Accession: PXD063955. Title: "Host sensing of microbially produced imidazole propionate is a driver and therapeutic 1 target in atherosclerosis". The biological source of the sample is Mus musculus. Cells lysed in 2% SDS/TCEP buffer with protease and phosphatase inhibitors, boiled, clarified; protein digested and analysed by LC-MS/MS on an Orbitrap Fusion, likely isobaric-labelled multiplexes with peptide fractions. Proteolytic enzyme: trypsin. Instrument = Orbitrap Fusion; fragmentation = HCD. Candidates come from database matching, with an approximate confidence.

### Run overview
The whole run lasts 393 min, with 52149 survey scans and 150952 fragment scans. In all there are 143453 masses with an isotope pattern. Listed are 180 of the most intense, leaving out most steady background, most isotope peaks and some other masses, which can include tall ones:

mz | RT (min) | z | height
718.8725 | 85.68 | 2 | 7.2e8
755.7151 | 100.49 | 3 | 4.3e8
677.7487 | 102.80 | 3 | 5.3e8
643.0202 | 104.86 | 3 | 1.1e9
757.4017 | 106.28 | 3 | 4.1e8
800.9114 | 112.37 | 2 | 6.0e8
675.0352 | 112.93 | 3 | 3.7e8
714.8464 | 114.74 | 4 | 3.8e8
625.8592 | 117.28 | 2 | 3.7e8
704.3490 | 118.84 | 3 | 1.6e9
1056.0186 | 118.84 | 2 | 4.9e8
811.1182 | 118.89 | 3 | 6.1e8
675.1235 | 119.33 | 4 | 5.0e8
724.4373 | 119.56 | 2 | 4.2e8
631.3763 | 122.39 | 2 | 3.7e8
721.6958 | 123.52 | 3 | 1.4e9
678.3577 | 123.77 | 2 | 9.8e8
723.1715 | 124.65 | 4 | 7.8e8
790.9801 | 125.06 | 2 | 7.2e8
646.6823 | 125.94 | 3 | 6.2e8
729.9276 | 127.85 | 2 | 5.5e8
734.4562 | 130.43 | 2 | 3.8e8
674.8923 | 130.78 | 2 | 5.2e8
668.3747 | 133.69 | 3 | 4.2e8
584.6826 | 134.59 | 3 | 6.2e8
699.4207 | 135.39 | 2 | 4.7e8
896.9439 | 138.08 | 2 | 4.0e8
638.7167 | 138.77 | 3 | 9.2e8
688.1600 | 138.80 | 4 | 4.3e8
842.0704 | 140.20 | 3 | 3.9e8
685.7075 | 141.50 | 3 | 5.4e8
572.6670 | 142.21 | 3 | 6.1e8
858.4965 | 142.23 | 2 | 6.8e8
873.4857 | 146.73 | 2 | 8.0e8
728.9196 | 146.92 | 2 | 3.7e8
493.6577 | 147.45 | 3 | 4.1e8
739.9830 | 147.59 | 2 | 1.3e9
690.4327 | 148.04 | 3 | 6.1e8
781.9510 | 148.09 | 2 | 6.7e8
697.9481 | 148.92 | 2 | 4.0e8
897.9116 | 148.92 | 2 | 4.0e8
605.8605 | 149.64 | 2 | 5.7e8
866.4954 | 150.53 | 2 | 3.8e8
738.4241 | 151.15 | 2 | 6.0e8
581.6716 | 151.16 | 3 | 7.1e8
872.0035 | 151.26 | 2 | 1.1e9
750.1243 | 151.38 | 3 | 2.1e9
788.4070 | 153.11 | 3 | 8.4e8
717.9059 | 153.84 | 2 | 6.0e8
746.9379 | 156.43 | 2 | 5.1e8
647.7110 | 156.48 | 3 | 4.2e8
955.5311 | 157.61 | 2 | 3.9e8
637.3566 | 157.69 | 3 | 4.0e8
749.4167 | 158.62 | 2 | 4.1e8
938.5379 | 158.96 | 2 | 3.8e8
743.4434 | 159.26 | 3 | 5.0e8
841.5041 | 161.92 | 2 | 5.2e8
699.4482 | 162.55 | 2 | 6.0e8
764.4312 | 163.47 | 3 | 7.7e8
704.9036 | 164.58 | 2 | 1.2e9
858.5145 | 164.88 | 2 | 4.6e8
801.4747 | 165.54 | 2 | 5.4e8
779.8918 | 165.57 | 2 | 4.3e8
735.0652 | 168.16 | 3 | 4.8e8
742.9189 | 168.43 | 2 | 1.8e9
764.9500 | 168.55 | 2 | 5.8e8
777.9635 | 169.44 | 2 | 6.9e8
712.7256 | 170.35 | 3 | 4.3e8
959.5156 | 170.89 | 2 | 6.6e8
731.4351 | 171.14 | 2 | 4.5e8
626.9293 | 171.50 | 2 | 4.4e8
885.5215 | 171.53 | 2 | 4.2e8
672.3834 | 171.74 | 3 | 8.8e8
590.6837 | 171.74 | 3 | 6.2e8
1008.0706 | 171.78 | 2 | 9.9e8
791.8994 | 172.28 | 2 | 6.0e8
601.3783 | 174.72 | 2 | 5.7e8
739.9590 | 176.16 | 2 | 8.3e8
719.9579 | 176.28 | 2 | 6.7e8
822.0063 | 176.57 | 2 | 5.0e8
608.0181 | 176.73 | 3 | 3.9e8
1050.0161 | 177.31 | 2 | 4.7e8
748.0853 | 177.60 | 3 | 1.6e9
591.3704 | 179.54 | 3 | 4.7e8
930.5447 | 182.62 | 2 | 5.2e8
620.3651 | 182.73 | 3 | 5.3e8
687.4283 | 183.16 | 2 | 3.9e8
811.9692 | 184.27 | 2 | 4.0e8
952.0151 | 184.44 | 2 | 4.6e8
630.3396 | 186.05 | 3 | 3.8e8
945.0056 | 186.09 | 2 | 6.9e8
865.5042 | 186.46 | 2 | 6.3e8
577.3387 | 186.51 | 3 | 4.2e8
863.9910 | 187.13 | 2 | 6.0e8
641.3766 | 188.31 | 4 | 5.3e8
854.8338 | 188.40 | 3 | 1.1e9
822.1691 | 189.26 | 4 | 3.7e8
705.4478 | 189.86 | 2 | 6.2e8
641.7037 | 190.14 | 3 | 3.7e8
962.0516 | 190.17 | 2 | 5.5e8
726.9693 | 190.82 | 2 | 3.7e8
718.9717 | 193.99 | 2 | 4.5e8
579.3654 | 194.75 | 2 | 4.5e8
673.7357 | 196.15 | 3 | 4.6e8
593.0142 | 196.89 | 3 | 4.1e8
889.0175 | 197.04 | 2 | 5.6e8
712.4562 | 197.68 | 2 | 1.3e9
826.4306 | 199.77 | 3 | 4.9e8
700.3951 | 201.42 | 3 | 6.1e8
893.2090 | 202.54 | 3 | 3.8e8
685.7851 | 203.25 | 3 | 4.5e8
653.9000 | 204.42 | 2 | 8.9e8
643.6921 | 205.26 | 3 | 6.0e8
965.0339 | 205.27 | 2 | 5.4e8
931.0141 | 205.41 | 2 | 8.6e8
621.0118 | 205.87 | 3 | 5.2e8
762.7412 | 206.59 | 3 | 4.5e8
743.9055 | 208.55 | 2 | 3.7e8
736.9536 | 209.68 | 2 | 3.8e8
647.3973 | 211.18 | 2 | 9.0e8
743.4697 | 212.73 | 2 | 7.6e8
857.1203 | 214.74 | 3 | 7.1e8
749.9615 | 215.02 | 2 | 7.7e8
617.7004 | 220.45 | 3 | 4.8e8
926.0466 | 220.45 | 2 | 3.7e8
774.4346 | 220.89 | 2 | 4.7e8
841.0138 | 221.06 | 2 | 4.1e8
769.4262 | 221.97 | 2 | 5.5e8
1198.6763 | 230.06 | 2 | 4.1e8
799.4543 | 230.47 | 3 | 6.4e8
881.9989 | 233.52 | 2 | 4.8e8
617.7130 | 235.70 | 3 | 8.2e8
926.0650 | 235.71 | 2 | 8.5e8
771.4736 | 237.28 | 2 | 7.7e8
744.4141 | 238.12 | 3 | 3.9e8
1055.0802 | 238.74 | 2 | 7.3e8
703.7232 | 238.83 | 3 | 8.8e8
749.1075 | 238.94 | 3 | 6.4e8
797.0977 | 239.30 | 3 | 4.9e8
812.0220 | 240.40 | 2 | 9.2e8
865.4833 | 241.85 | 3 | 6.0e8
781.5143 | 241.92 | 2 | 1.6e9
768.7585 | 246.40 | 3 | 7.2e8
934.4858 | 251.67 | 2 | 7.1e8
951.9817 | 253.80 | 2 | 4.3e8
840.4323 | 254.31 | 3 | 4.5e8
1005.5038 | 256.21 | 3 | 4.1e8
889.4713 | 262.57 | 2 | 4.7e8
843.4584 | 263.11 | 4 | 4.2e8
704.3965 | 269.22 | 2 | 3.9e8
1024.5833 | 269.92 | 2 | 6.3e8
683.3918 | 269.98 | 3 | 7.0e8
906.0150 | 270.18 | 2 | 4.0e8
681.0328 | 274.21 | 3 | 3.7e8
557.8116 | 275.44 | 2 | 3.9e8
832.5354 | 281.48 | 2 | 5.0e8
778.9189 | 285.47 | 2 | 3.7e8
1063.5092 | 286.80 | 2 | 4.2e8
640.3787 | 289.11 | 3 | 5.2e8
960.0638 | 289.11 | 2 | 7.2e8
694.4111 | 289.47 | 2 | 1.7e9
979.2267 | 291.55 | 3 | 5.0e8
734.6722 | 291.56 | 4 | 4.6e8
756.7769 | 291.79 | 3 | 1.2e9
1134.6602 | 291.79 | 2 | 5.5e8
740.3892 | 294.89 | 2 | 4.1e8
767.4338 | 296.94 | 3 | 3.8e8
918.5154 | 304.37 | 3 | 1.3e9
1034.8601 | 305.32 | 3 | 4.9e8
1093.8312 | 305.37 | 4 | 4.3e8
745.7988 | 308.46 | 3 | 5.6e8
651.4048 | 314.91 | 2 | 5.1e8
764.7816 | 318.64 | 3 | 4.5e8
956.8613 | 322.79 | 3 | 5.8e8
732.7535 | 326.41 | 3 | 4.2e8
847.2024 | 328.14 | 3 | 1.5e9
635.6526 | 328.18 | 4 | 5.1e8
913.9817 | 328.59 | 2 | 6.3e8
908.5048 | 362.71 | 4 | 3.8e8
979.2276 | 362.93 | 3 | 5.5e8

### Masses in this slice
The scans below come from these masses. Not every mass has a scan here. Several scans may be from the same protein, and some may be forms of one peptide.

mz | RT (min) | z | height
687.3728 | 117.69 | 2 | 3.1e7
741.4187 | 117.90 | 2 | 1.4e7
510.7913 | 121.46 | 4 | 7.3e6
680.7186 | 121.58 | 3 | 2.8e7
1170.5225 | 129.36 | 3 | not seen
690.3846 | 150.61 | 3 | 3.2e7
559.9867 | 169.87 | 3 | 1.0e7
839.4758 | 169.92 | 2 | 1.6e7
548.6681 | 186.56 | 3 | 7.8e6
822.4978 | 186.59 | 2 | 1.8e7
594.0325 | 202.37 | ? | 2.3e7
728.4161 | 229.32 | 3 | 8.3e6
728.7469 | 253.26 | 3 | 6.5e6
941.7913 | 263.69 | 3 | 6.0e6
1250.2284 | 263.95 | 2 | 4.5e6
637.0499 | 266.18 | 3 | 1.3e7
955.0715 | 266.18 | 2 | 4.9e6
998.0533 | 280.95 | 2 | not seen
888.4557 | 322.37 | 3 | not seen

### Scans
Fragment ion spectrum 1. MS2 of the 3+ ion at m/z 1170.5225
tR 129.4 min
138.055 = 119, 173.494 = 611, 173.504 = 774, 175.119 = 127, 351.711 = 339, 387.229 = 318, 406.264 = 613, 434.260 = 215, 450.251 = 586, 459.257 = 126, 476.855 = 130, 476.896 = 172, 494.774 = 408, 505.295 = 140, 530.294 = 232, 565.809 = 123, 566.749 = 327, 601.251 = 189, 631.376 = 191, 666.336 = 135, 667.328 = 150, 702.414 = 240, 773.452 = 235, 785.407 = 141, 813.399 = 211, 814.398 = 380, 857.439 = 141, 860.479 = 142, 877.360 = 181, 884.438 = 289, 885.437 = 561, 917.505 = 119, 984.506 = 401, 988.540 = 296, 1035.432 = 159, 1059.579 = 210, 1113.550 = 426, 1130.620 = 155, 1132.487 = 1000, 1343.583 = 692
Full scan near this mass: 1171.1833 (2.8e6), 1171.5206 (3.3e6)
Best hit: [TMTpro]-TPGAAASGAAAASEDGSC[Carbamidomethyl]GC[Carbamidomethyl]LPNPGTFEEC[Carbamidomethyl]HR, 0.90
From: Mitochondrial import receptor subunit TOM40 homolog (Tomm40, Q9QYA2)
Annotated peaks: 175.119 = y1; 601.251 = y4; 877.360 = y6; 1035.432 = y8; 1132.487 = y9; 566.749 = y9++; 1343.583 = y11; 406.264 = b1; 631.376 = b4; 702.414 = b5; 773.452 = b6; 860.479 = b7; 917.505 = b8; 988.540 = b9; 1059.579 = b10; 1130.620 = b11

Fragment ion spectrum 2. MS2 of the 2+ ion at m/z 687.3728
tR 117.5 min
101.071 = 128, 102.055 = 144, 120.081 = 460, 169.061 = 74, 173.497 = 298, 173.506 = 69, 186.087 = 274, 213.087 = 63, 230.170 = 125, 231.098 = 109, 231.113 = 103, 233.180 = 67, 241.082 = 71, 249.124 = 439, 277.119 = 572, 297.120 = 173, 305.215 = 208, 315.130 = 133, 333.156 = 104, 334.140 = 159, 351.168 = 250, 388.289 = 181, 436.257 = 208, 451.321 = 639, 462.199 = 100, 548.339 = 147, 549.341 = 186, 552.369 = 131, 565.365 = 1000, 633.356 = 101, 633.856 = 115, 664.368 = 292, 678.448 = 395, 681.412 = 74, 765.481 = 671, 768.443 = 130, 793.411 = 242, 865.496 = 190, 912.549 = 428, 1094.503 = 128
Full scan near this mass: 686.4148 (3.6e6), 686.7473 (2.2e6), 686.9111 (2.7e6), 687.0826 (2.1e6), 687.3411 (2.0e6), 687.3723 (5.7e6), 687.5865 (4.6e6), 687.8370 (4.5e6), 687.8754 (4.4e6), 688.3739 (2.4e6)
Best hit: FEGQFSINK[TMTpro], 0.99
From: Endoplasmic reticulum-Golgi intermediate compartment protein 1 (Ergic1, Q9DC16)
Annotated peaks: 451.321 = y1; 565.365 = y2; 678.448 = y3; 765.481 = y4; 912.549 = y5; 277.119 = b2; 334.140 = b3; 462.199 = b4; 548.339 = y2-NH3; 249.124 = a2; 186.087 = internal GQ; 297.120 = internal EGQ-H2O; 315.130 = internal EGQ; 333.156 = internal GQF; 101.071 = immonium Q; 102.055 = immonium E; 120.081 = immonium F; 305.215 = cleaved tag

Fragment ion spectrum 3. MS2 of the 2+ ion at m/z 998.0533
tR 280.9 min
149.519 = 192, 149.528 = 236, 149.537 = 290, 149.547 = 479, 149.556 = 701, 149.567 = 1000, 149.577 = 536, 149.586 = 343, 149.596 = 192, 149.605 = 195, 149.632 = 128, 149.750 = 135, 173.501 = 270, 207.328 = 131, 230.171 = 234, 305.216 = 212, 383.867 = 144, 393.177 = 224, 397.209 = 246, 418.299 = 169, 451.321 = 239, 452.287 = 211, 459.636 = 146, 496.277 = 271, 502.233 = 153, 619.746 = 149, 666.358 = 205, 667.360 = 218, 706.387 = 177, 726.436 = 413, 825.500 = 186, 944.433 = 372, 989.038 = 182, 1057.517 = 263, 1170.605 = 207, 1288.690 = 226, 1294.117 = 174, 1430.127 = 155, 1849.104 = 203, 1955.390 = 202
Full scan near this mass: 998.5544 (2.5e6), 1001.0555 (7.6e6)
Best hit: [TMTpro]-FFDDDLLVSTSK[TMTpro], 0.99
From: Retinal rod rhodopsin-sensitive cGMP 3',5'-cyclic phosphodiesterase subunit delta (Pde6d, O55057)
Annotated peaks: 451.321 = y1; 726.436 = y4; 825.500 = y5; 452.287 = b1; 944.433 = b5; 1057.517 = b6; 1170.605 = b7; 989.038 = precursor-H2O++; 305.216 = cleaved tag

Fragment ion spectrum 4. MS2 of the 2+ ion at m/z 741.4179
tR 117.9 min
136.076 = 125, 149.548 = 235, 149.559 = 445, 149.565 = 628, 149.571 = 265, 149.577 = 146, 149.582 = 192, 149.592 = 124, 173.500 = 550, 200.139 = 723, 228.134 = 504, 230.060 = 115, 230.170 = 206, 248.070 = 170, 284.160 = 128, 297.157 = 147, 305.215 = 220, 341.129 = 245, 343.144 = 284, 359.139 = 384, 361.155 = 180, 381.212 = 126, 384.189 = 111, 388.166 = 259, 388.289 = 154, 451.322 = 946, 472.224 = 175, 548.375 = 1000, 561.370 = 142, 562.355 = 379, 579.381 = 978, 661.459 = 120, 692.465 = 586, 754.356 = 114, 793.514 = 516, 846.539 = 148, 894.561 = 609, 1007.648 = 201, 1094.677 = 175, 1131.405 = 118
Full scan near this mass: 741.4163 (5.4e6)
Best hit: NIC[Carbamidomethyl]SLTTIQK[TMTpro], 0.99
From: WD repeat domain phosphoinositide-interacting protein 2 (Wipi2, Q80W47)
Annotated peaks: 451.322 = y1; 579.381 = y2; 692.465 = y3; 793.514 = y4; 894.561 = y5; 1007.648 = y6; 1094.677 = y7; 228.134 = b2; 388.166 = b3; 561.370 = y2-H2O; 562.355 = y2-NH3; 200.139 = a2; 230.060 = internal C[Carbamidomethyl]S-H2O; 248.070 = internal C[Carbamidomethyl]S; 343.144 = internal IC[Carbamidomethyl]S-H2O; 361.155 = internal IC[Carbamidomethyl]S; 305.215 = cleaved tag

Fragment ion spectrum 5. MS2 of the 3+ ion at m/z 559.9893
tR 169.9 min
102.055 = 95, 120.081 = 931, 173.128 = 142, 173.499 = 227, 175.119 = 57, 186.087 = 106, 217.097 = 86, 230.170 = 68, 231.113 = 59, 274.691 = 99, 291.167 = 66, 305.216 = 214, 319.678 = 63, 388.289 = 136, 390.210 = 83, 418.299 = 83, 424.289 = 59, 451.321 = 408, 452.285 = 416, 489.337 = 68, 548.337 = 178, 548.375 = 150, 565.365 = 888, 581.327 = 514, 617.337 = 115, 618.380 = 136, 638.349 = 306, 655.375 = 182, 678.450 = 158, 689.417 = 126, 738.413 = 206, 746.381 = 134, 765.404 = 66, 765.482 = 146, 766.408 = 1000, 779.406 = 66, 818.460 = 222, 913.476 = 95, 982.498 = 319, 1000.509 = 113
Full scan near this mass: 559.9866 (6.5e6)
Against scan 2, the neutral mass is about 304.22 Da heavier. Recurring here: scan 2's y1, y2, y3 and y4. Shifted by that mass: scan 2's b2 to 581.327, b3 to 638.349, b4 to 766.408.
Best hit: [TMTpro]-FEGQFSINK[TMTpro], 0.99
From: Endoplasmic reticulum-Golgi intermediate compartment protein 1 (Ergic1, Q9DC16)
Annotated peaks: 451.321 = y1; 565.365 = y2; 678.450 = y3; 765.482 = y4; 452.285 = b1; 581.327 = b2; 638.349 = b3; 766.408 = b4; 913.476 = b5; 1000.509 = b6; 548.337 = y2-NH3; 982.498 = b6-H2O; 424.289 = a1; 738.413 = a4; 186.087 = internal GQ; 102.055 = immonium E; 120.081 = immonium F; 305.216 = cleaved tag

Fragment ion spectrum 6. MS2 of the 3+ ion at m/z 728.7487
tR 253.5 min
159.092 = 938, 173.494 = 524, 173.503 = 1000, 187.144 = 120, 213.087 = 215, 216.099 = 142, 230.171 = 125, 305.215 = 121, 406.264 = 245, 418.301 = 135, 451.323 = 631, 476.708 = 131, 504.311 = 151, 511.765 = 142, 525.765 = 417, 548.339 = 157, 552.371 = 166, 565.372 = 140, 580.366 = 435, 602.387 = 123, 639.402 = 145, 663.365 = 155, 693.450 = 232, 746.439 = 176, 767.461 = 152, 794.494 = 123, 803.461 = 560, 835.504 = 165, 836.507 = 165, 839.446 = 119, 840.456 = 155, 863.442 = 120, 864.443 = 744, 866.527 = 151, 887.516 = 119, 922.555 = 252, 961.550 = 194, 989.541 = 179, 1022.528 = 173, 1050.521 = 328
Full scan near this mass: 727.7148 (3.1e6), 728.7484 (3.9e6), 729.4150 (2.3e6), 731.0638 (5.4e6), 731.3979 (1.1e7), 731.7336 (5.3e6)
Best hit: [TMTpro]-GSVN[Deamidated]SNWIVGATLEK[TMTpro], 0.95
From: Mitochondrial import receptor subunit TOM40 homolog (Tomm40, Q9QYA2)
Annotated peaks: 451.323 = y1; 580.366 = y2; 693.450 = y3; 794.494 = y4; 922.555 = y6; 548.339 = b3; 663.365 = b4; 864.443 = b6; 1050.521 = b7; 1022.528 = a7; 159.092 = immonium W; 305.215 = cleaved tag

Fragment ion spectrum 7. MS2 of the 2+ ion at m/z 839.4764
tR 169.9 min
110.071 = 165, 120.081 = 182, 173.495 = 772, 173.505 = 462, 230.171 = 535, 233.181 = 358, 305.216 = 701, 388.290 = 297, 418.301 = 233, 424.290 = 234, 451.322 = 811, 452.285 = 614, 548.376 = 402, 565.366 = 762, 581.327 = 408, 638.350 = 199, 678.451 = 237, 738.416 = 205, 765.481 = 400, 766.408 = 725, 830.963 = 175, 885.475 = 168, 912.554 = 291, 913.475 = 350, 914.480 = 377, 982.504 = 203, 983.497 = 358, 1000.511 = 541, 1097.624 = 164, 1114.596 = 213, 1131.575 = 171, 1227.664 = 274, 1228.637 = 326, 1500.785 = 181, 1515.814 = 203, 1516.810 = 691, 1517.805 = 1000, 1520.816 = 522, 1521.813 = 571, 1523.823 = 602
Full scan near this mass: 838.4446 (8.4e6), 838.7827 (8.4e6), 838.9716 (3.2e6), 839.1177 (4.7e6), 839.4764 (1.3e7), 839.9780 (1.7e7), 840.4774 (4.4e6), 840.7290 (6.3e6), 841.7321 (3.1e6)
The same neutral mass as scan 5, at another charge and at about the same time. Shared peaks include that scan's b3, b4, b5, b6, y1, y2, y3 and y4.
Best hit: [TMTpro]-FEGQFSINK[TMTpro], 0.99
From: Endoplasmic reticulum-Golgi intermediate compartment protein 1 (Ergic1, Q9DC16)
Annotated peaks: 451.322 = y1; 565.366 = y2; 678.451 = y3; 765.481 = y4; 912.554 = y5; 1097.624 = y7; 452.285 = b1; 581.327 = b2; 638.350 = b3; 766.408 = b4; 913.475 = b5; 1000.511 = b6; 982.504 = b6-H2O; 424.290 = a1; 738.416 = a4; 830.963 = precursor-NH3++; 120.081 = immonium F; 305.216 = cleaved tag; 914.480 = b5 isotope

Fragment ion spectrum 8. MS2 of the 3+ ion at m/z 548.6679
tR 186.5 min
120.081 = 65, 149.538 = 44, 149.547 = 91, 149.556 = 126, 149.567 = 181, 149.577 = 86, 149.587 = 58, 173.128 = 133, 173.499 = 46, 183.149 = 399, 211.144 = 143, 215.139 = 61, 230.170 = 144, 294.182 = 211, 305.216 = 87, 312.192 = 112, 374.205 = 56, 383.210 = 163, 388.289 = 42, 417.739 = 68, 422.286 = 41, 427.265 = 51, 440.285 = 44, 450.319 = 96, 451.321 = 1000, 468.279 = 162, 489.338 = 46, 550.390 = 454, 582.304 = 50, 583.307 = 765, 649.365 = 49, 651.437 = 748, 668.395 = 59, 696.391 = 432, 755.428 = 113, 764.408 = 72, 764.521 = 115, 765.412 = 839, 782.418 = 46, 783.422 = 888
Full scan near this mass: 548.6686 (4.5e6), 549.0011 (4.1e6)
Best hit: [TMTpro]-YDLSPITVK[TMTpro], 0.99
From: Endoplasmic reticulum-Golgi intermediate compartment protein 1 (Ergic1, Q9DC16)
Annotated peaks: 451.321 = y1; 550.390 = y2; 651.437 = y3; 764.521 = y4; 468.279 = b1; 583.307 = b2; 696.391 = b3; 783.422 = b4; 422.286 = y5-H2O++; 765.412 = b4-H2O; 440.285 = a1; 668.395 = a3; 755.428 = a4; 183.149 = internal PI-CO; 211.144 = internal PI; 215.139 = internal IT; 294.182 = internal PIT-H2O; 312.192 = internal PIT; 305.216 = cleaved tag

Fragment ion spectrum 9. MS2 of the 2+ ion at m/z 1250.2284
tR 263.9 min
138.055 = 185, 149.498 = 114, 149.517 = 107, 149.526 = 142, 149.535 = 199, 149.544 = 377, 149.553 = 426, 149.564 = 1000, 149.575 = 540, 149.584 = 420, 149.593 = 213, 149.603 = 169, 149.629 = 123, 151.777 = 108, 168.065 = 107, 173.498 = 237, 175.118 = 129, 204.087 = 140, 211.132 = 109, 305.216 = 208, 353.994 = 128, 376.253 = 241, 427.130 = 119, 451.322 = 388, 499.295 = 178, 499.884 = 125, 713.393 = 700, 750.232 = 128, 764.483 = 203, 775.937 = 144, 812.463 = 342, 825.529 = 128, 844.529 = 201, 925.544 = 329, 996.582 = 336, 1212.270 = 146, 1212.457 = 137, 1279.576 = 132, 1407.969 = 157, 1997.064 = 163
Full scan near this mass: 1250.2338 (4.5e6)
Best hit: [TMTpro]-GHVDVLAPTVQELAALEK[TMTpro] selected as M+1, 0.90
From: ATP-dependent RNA helicase DDX1 (Ddx1, Q91VR5)
Annotated peaks: 451.322 = y1; 764.483 = y4; 499.295 = b2; 713.393 = b4; 812.463 = b5; 925.544 = b6; 996.582 = b7; 775.937 = b12++; 305.216 = cleaved tag

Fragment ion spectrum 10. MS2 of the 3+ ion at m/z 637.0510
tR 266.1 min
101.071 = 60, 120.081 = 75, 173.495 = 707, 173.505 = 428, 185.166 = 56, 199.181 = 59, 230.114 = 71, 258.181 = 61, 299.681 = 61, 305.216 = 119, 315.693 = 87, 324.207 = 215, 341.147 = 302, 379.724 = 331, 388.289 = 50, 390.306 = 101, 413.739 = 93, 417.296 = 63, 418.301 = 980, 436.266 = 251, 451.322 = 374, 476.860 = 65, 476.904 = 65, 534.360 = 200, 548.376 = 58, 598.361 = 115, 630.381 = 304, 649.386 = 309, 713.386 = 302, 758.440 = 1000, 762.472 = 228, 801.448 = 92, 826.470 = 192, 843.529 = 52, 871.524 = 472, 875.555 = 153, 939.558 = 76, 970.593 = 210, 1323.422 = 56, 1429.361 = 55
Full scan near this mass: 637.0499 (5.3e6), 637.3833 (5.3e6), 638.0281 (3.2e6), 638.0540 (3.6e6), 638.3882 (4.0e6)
Best hit: [TMTpro]-IPDQLVILDM[Oxidation]K[TMTpro], 0.99
From: Transmembrane emp24 domain-containing protein 10 (Tmed10, Q9D1D4)
Annotated peaks: 451.322 = y1; 598.361 = y2; 299.681 = y2++; 713.386 = y3; 826.470 = y4; 413.739 = y4++; 939.558 = y5; 418.301 = b1; 630.381 = b3; 758.440 = b4; 871.524 = b5; 970.593 = b6; 534.360 = y2-CH4SO; 649.386 = y3-CH4SO; 762.472 = y4-CH4SO; 875.555 = y5-CH4SO; 390.306 = a1; 843.529 = a5; 341.147 = internal PDQ; 101.071 = immonium Q; 305.216 = cleaved tag

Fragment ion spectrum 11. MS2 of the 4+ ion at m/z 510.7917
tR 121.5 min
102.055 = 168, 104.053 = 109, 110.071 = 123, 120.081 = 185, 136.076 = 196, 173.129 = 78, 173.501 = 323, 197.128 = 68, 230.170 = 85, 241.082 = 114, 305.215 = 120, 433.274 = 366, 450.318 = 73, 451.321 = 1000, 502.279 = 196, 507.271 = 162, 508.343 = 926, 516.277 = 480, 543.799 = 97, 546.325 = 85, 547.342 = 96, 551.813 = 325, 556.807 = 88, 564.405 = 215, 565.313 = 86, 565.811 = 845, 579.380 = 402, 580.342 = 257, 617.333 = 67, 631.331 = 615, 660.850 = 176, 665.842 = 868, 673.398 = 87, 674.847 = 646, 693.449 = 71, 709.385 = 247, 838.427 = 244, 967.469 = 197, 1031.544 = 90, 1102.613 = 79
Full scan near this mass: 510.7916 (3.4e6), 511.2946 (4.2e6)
Best hit: [TMTpro]-RPGEEGTVMSLAGK[TMTpro], 0.99
From: Mitochondrial import receptor subunit TOM40 homolog (Tomm40, Q9QYA2)
Annotated peaks: 451.321 = y1; 508.343 = y2; 579.380 = y3; 1031.544 = b7; 516.277 = b7++; 565.811 = b8++; 631.331 = b9++; 674.847 = b10++; 507.271 = b7-H2O++; 556.807 = b8-H2O++; 665.842 = b10-H2O++; 102.055 = immonium E; 104.053 = immonium M; 305.215 = cleaved tag

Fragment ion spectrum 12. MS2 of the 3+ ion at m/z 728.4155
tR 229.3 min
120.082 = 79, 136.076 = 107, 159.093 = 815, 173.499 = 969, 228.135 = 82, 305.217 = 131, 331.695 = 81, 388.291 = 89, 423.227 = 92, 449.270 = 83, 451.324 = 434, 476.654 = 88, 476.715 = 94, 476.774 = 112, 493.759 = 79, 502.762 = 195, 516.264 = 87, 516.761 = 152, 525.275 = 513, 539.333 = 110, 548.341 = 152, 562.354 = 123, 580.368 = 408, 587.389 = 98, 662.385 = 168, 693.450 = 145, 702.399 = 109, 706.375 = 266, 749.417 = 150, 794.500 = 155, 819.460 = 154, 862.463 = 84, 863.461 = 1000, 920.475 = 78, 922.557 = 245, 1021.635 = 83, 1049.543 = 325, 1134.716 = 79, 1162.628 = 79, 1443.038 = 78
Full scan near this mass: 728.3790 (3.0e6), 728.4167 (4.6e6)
Against scan 6, this peptide measures about 1.00 Da lighter. The peaks in common include that scan's b3, y1, y2, y3, y4 and y6. Moved by the same mass: scan 6's b6 to 863.461, b7 to 1049.543.
Best hit: [TMTpro]-GSVNSNWIVGATLEK[TMTpro], 0.99
From: Mitochondrial import receptor subunit TOM40 homolog (Tomm40, Q9QYA2)
Annotated peaks: 451.324 = y1; 580.368 = y2; 693.450 = y3; 794.500 = y4; 922.557 = y6; 1021.635 = y7; 1134.716 = y8; 449.270 = b2; 548.341 = b3; 662.385 = b4; 749.417 = b5; 863.461 = b6; 1049.543 = b7; 1162.628 = b8; 562.354 = y2-H2O; 228.135 = internal VGA; 159.093 = immonium W; 305.217 = cleaved tag

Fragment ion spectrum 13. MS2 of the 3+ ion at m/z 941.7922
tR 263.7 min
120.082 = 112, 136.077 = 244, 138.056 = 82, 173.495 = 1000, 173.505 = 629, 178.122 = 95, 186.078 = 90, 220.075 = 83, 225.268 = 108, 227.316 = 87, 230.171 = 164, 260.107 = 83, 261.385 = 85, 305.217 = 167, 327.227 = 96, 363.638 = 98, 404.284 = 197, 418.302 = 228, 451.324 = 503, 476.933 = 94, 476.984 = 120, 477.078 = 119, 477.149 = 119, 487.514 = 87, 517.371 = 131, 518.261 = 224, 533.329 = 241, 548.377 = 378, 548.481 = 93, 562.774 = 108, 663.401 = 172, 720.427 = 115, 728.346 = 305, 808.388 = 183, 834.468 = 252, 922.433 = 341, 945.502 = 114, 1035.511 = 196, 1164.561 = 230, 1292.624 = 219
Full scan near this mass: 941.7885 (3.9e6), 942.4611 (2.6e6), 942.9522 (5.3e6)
Best hit: [TMTpro]-IDC[Carbamidomethyl]DNLEQYFMQQGGGPDK[TMTpro], 0.99
From: ATP-dependent RNA helicase DDX1 (Ddx1, Q91VR5)
Annotated peaks: 451.324 = y1; 663.401 = y3; 720.427 = y4; 834.468 = y6; 418.302 = b1; 533.329 = b2; 808.388 = b4; 922.433 = b5; 1035.511 = b6; 1164.561 = b7; 1292.624 = b8; 945.502 = y7-NH3; 120.082 = immonium F; 136.077 = immonium Y; 305.217 = cleaved tag

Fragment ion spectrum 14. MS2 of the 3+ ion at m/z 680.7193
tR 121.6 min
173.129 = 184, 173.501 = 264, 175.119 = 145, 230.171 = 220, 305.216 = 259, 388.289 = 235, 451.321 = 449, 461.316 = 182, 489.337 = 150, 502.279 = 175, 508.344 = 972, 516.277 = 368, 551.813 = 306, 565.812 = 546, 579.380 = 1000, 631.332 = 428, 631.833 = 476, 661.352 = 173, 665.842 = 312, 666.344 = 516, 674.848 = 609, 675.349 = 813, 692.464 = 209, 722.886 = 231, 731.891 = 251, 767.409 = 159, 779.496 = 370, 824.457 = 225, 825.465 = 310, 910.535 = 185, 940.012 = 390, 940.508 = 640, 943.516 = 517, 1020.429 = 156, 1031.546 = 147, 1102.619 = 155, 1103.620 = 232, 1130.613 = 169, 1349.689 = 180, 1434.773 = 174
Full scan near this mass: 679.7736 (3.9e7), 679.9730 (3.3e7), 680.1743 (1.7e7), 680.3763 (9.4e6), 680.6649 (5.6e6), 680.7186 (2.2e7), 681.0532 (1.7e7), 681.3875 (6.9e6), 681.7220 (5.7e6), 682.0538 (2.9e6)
The same neutral mass as scan 11, at another charge and at about the same time. Shared peaks include that scan's b7, b7++, b8++, b9++, b10++, y1, y2 and y3.
Best hit: [TMTpro]-RPGEEGTVMSLAGK[TMTpro], 0.99
From: Mitochondrial import receptor subunit TOM40 homolog (Tomm40, Q9QYA2)
Annotated peaks: 451.321 = y1; 508.344 = y2; 579.380 = y3; 692.464 = y4; 779.496 = y5; 910.535 = y6; 461.316 = b1; 1031.546 = b7; 516.277 = b7++; 1130.613 = b8; 565.812 = b8++; 631.332 = b9++; 674.848 = b10++; 665.842 = b10-H2O++; 1102.619 = a8; 305.216 = cleaved tag; 631.833 = b9++ isotope; 675.349 = b10++ isotope

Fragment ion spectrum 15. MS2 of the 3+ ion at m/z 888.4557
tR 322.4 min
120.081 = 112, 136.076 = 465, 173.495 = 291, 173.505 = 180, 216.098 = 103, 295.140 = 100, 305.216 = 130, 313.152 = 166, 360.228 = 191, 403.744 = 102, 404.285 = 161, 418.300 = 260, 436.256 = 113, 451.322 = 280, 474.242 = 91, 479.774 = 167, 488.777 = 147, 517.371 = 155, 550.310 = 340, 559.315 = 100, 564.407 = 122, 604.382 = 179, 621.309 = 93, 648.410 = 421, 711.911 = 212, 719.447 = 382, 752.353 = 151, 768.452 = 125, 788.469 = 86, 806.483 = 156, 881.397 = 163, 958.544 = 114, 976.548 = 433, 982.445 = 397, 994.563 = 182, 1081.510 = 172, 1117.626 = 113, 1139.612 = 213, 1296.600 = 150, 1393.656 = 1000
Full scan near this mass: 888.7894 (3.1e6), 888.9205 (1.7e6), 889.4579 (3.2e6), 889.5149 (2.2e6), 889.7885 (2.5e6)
Best hit: [TMTpro]-VLMASTSYLPSQVTEMFNQGR, 0.99
From: WD repeat domain phosphoinositide-interacting protein 2 (Wipi2, Q80W47)
Annotated peaks: 474.242 = y4; 621.309 = y5; 752.353 = y6; 881.397 = y7; 982.445 = y8; 1081.510 = y9; 1296.600 = y11; 1393.656 = y12; 404.285 = b1; 517.371 = b2; 648.410 = b3; 719.447 = b4; 806.483 = b5; 994.563 = b7; 788.469 = b5-H2O; 976.548 = b7-H2O; 1139.612 = b8-H2O; 216.098 = internal SQ; 295.140 = internal PSQ-H2O; 313.152 = internal PSQ; 120.081 = immonium F; 136.076 = immonium Y; 305.216 = cleaved tag

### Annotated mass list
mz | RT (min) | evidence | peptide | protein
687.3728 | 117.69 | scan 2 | FEGQFSINK[TMTpro] | Ergic1
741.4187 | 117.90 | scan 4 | NIC[Carbamidomethyl]SLTTIQK[TMTpro] | Wipi2
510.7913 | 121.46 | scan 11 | [TMTpro]-RPGEEGTVMSLAGK[TMTpro] | Tomm40
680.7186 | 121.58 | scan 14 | [TMTpro]-RPGEEGTVMSLAGK[TMTpro] | Tomm40
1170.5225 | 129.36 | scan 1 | [TMTpro]-TPGAAASGAAAASEDGSC[Carbamidomethyl]GC[Carbamidomethyl]LPNPGTFEEC[Carbamidomethyl]HR | Tomm40
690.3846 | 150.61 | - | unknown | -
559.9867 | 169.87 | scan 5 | [TMTpro]-FEGQFSINK[TMTpro] | Ergic1
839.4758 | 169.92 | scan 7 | [TMTpro]-FEGQFSINK[TMTpro] | Ergic1
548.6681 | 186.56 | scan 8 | [TMTpro]-YDLSPITVK[TMTpro] | Ergic1
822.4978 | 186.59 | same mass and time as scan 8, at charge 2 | [TMTpro]-YDLSPITVK[TMTpro] | Ergic1
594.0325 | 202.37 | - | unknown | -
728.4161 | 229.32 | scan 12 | [TMTpro]-GSVNSNWIVGATLEK[TMTpro] | Tomm40
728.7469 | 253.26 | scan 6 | [TMTpro]-GSVN[Deamidated]SNWIVGATLEK[TMTpro] | Tomm40
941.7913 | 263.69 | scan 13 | [TMTpro]-IDC[Carbamidomethyl]DNLEQYFMQQGGGPDK[TMTpro] | Ddx1
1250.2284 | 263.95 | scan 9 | [TMTpro]-GHVDVLAPTVQELAALEK[TMTpro] selected as M+1 | Ddx1
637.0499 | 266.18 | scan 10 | [TMTpro]-IPDQLVILDM[Oxidation]K[TMTpro] | Tmed10
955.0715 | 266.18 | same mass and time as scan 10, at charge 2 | [TMTpro]-IPDQLVILDM[Oxidation]K[TMTpro] | Tmed10
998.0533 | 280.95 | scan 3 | [TMTpro]-FFDDDLLVSTSK[TMTpro] | Pde6d
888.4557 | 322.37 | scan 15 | [TMTpro]-VLMASTSYLPSQVTEMFNQGR | Wipi2

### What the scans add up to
- Scans 1, 6, 11, 12 and 14: 3 peptides of Mitochondrial import receptor subunit TOM40 homolog (Tomm40, Q9QYA2). These scans cover residues 57-88, 240-253 and 316-330 of its 361 residues.
- Scans 2, 5, 7 and 8: 2 peptides of Endoplasmic reticulum-Golgi intermediate compartment protein 1 (Ergic1, Q9DC16). These scans cover residues 117-125 and 233-241 of its 290 residues.
- Scans 4 and 15: 2 peptides of WD repeat domain phosphoinositide-interacting protein 2 (Wipi2, Q80W47). These scans cover residues 280-300 and 314-323 of its 445 residues.
- Scans 9 and 13: 2 peptides of ATP-dependent RNA helicase DDX1 (Ddx1, Q91VR5). These scans cover residues 517-535 and 703-720 of its 740 residues.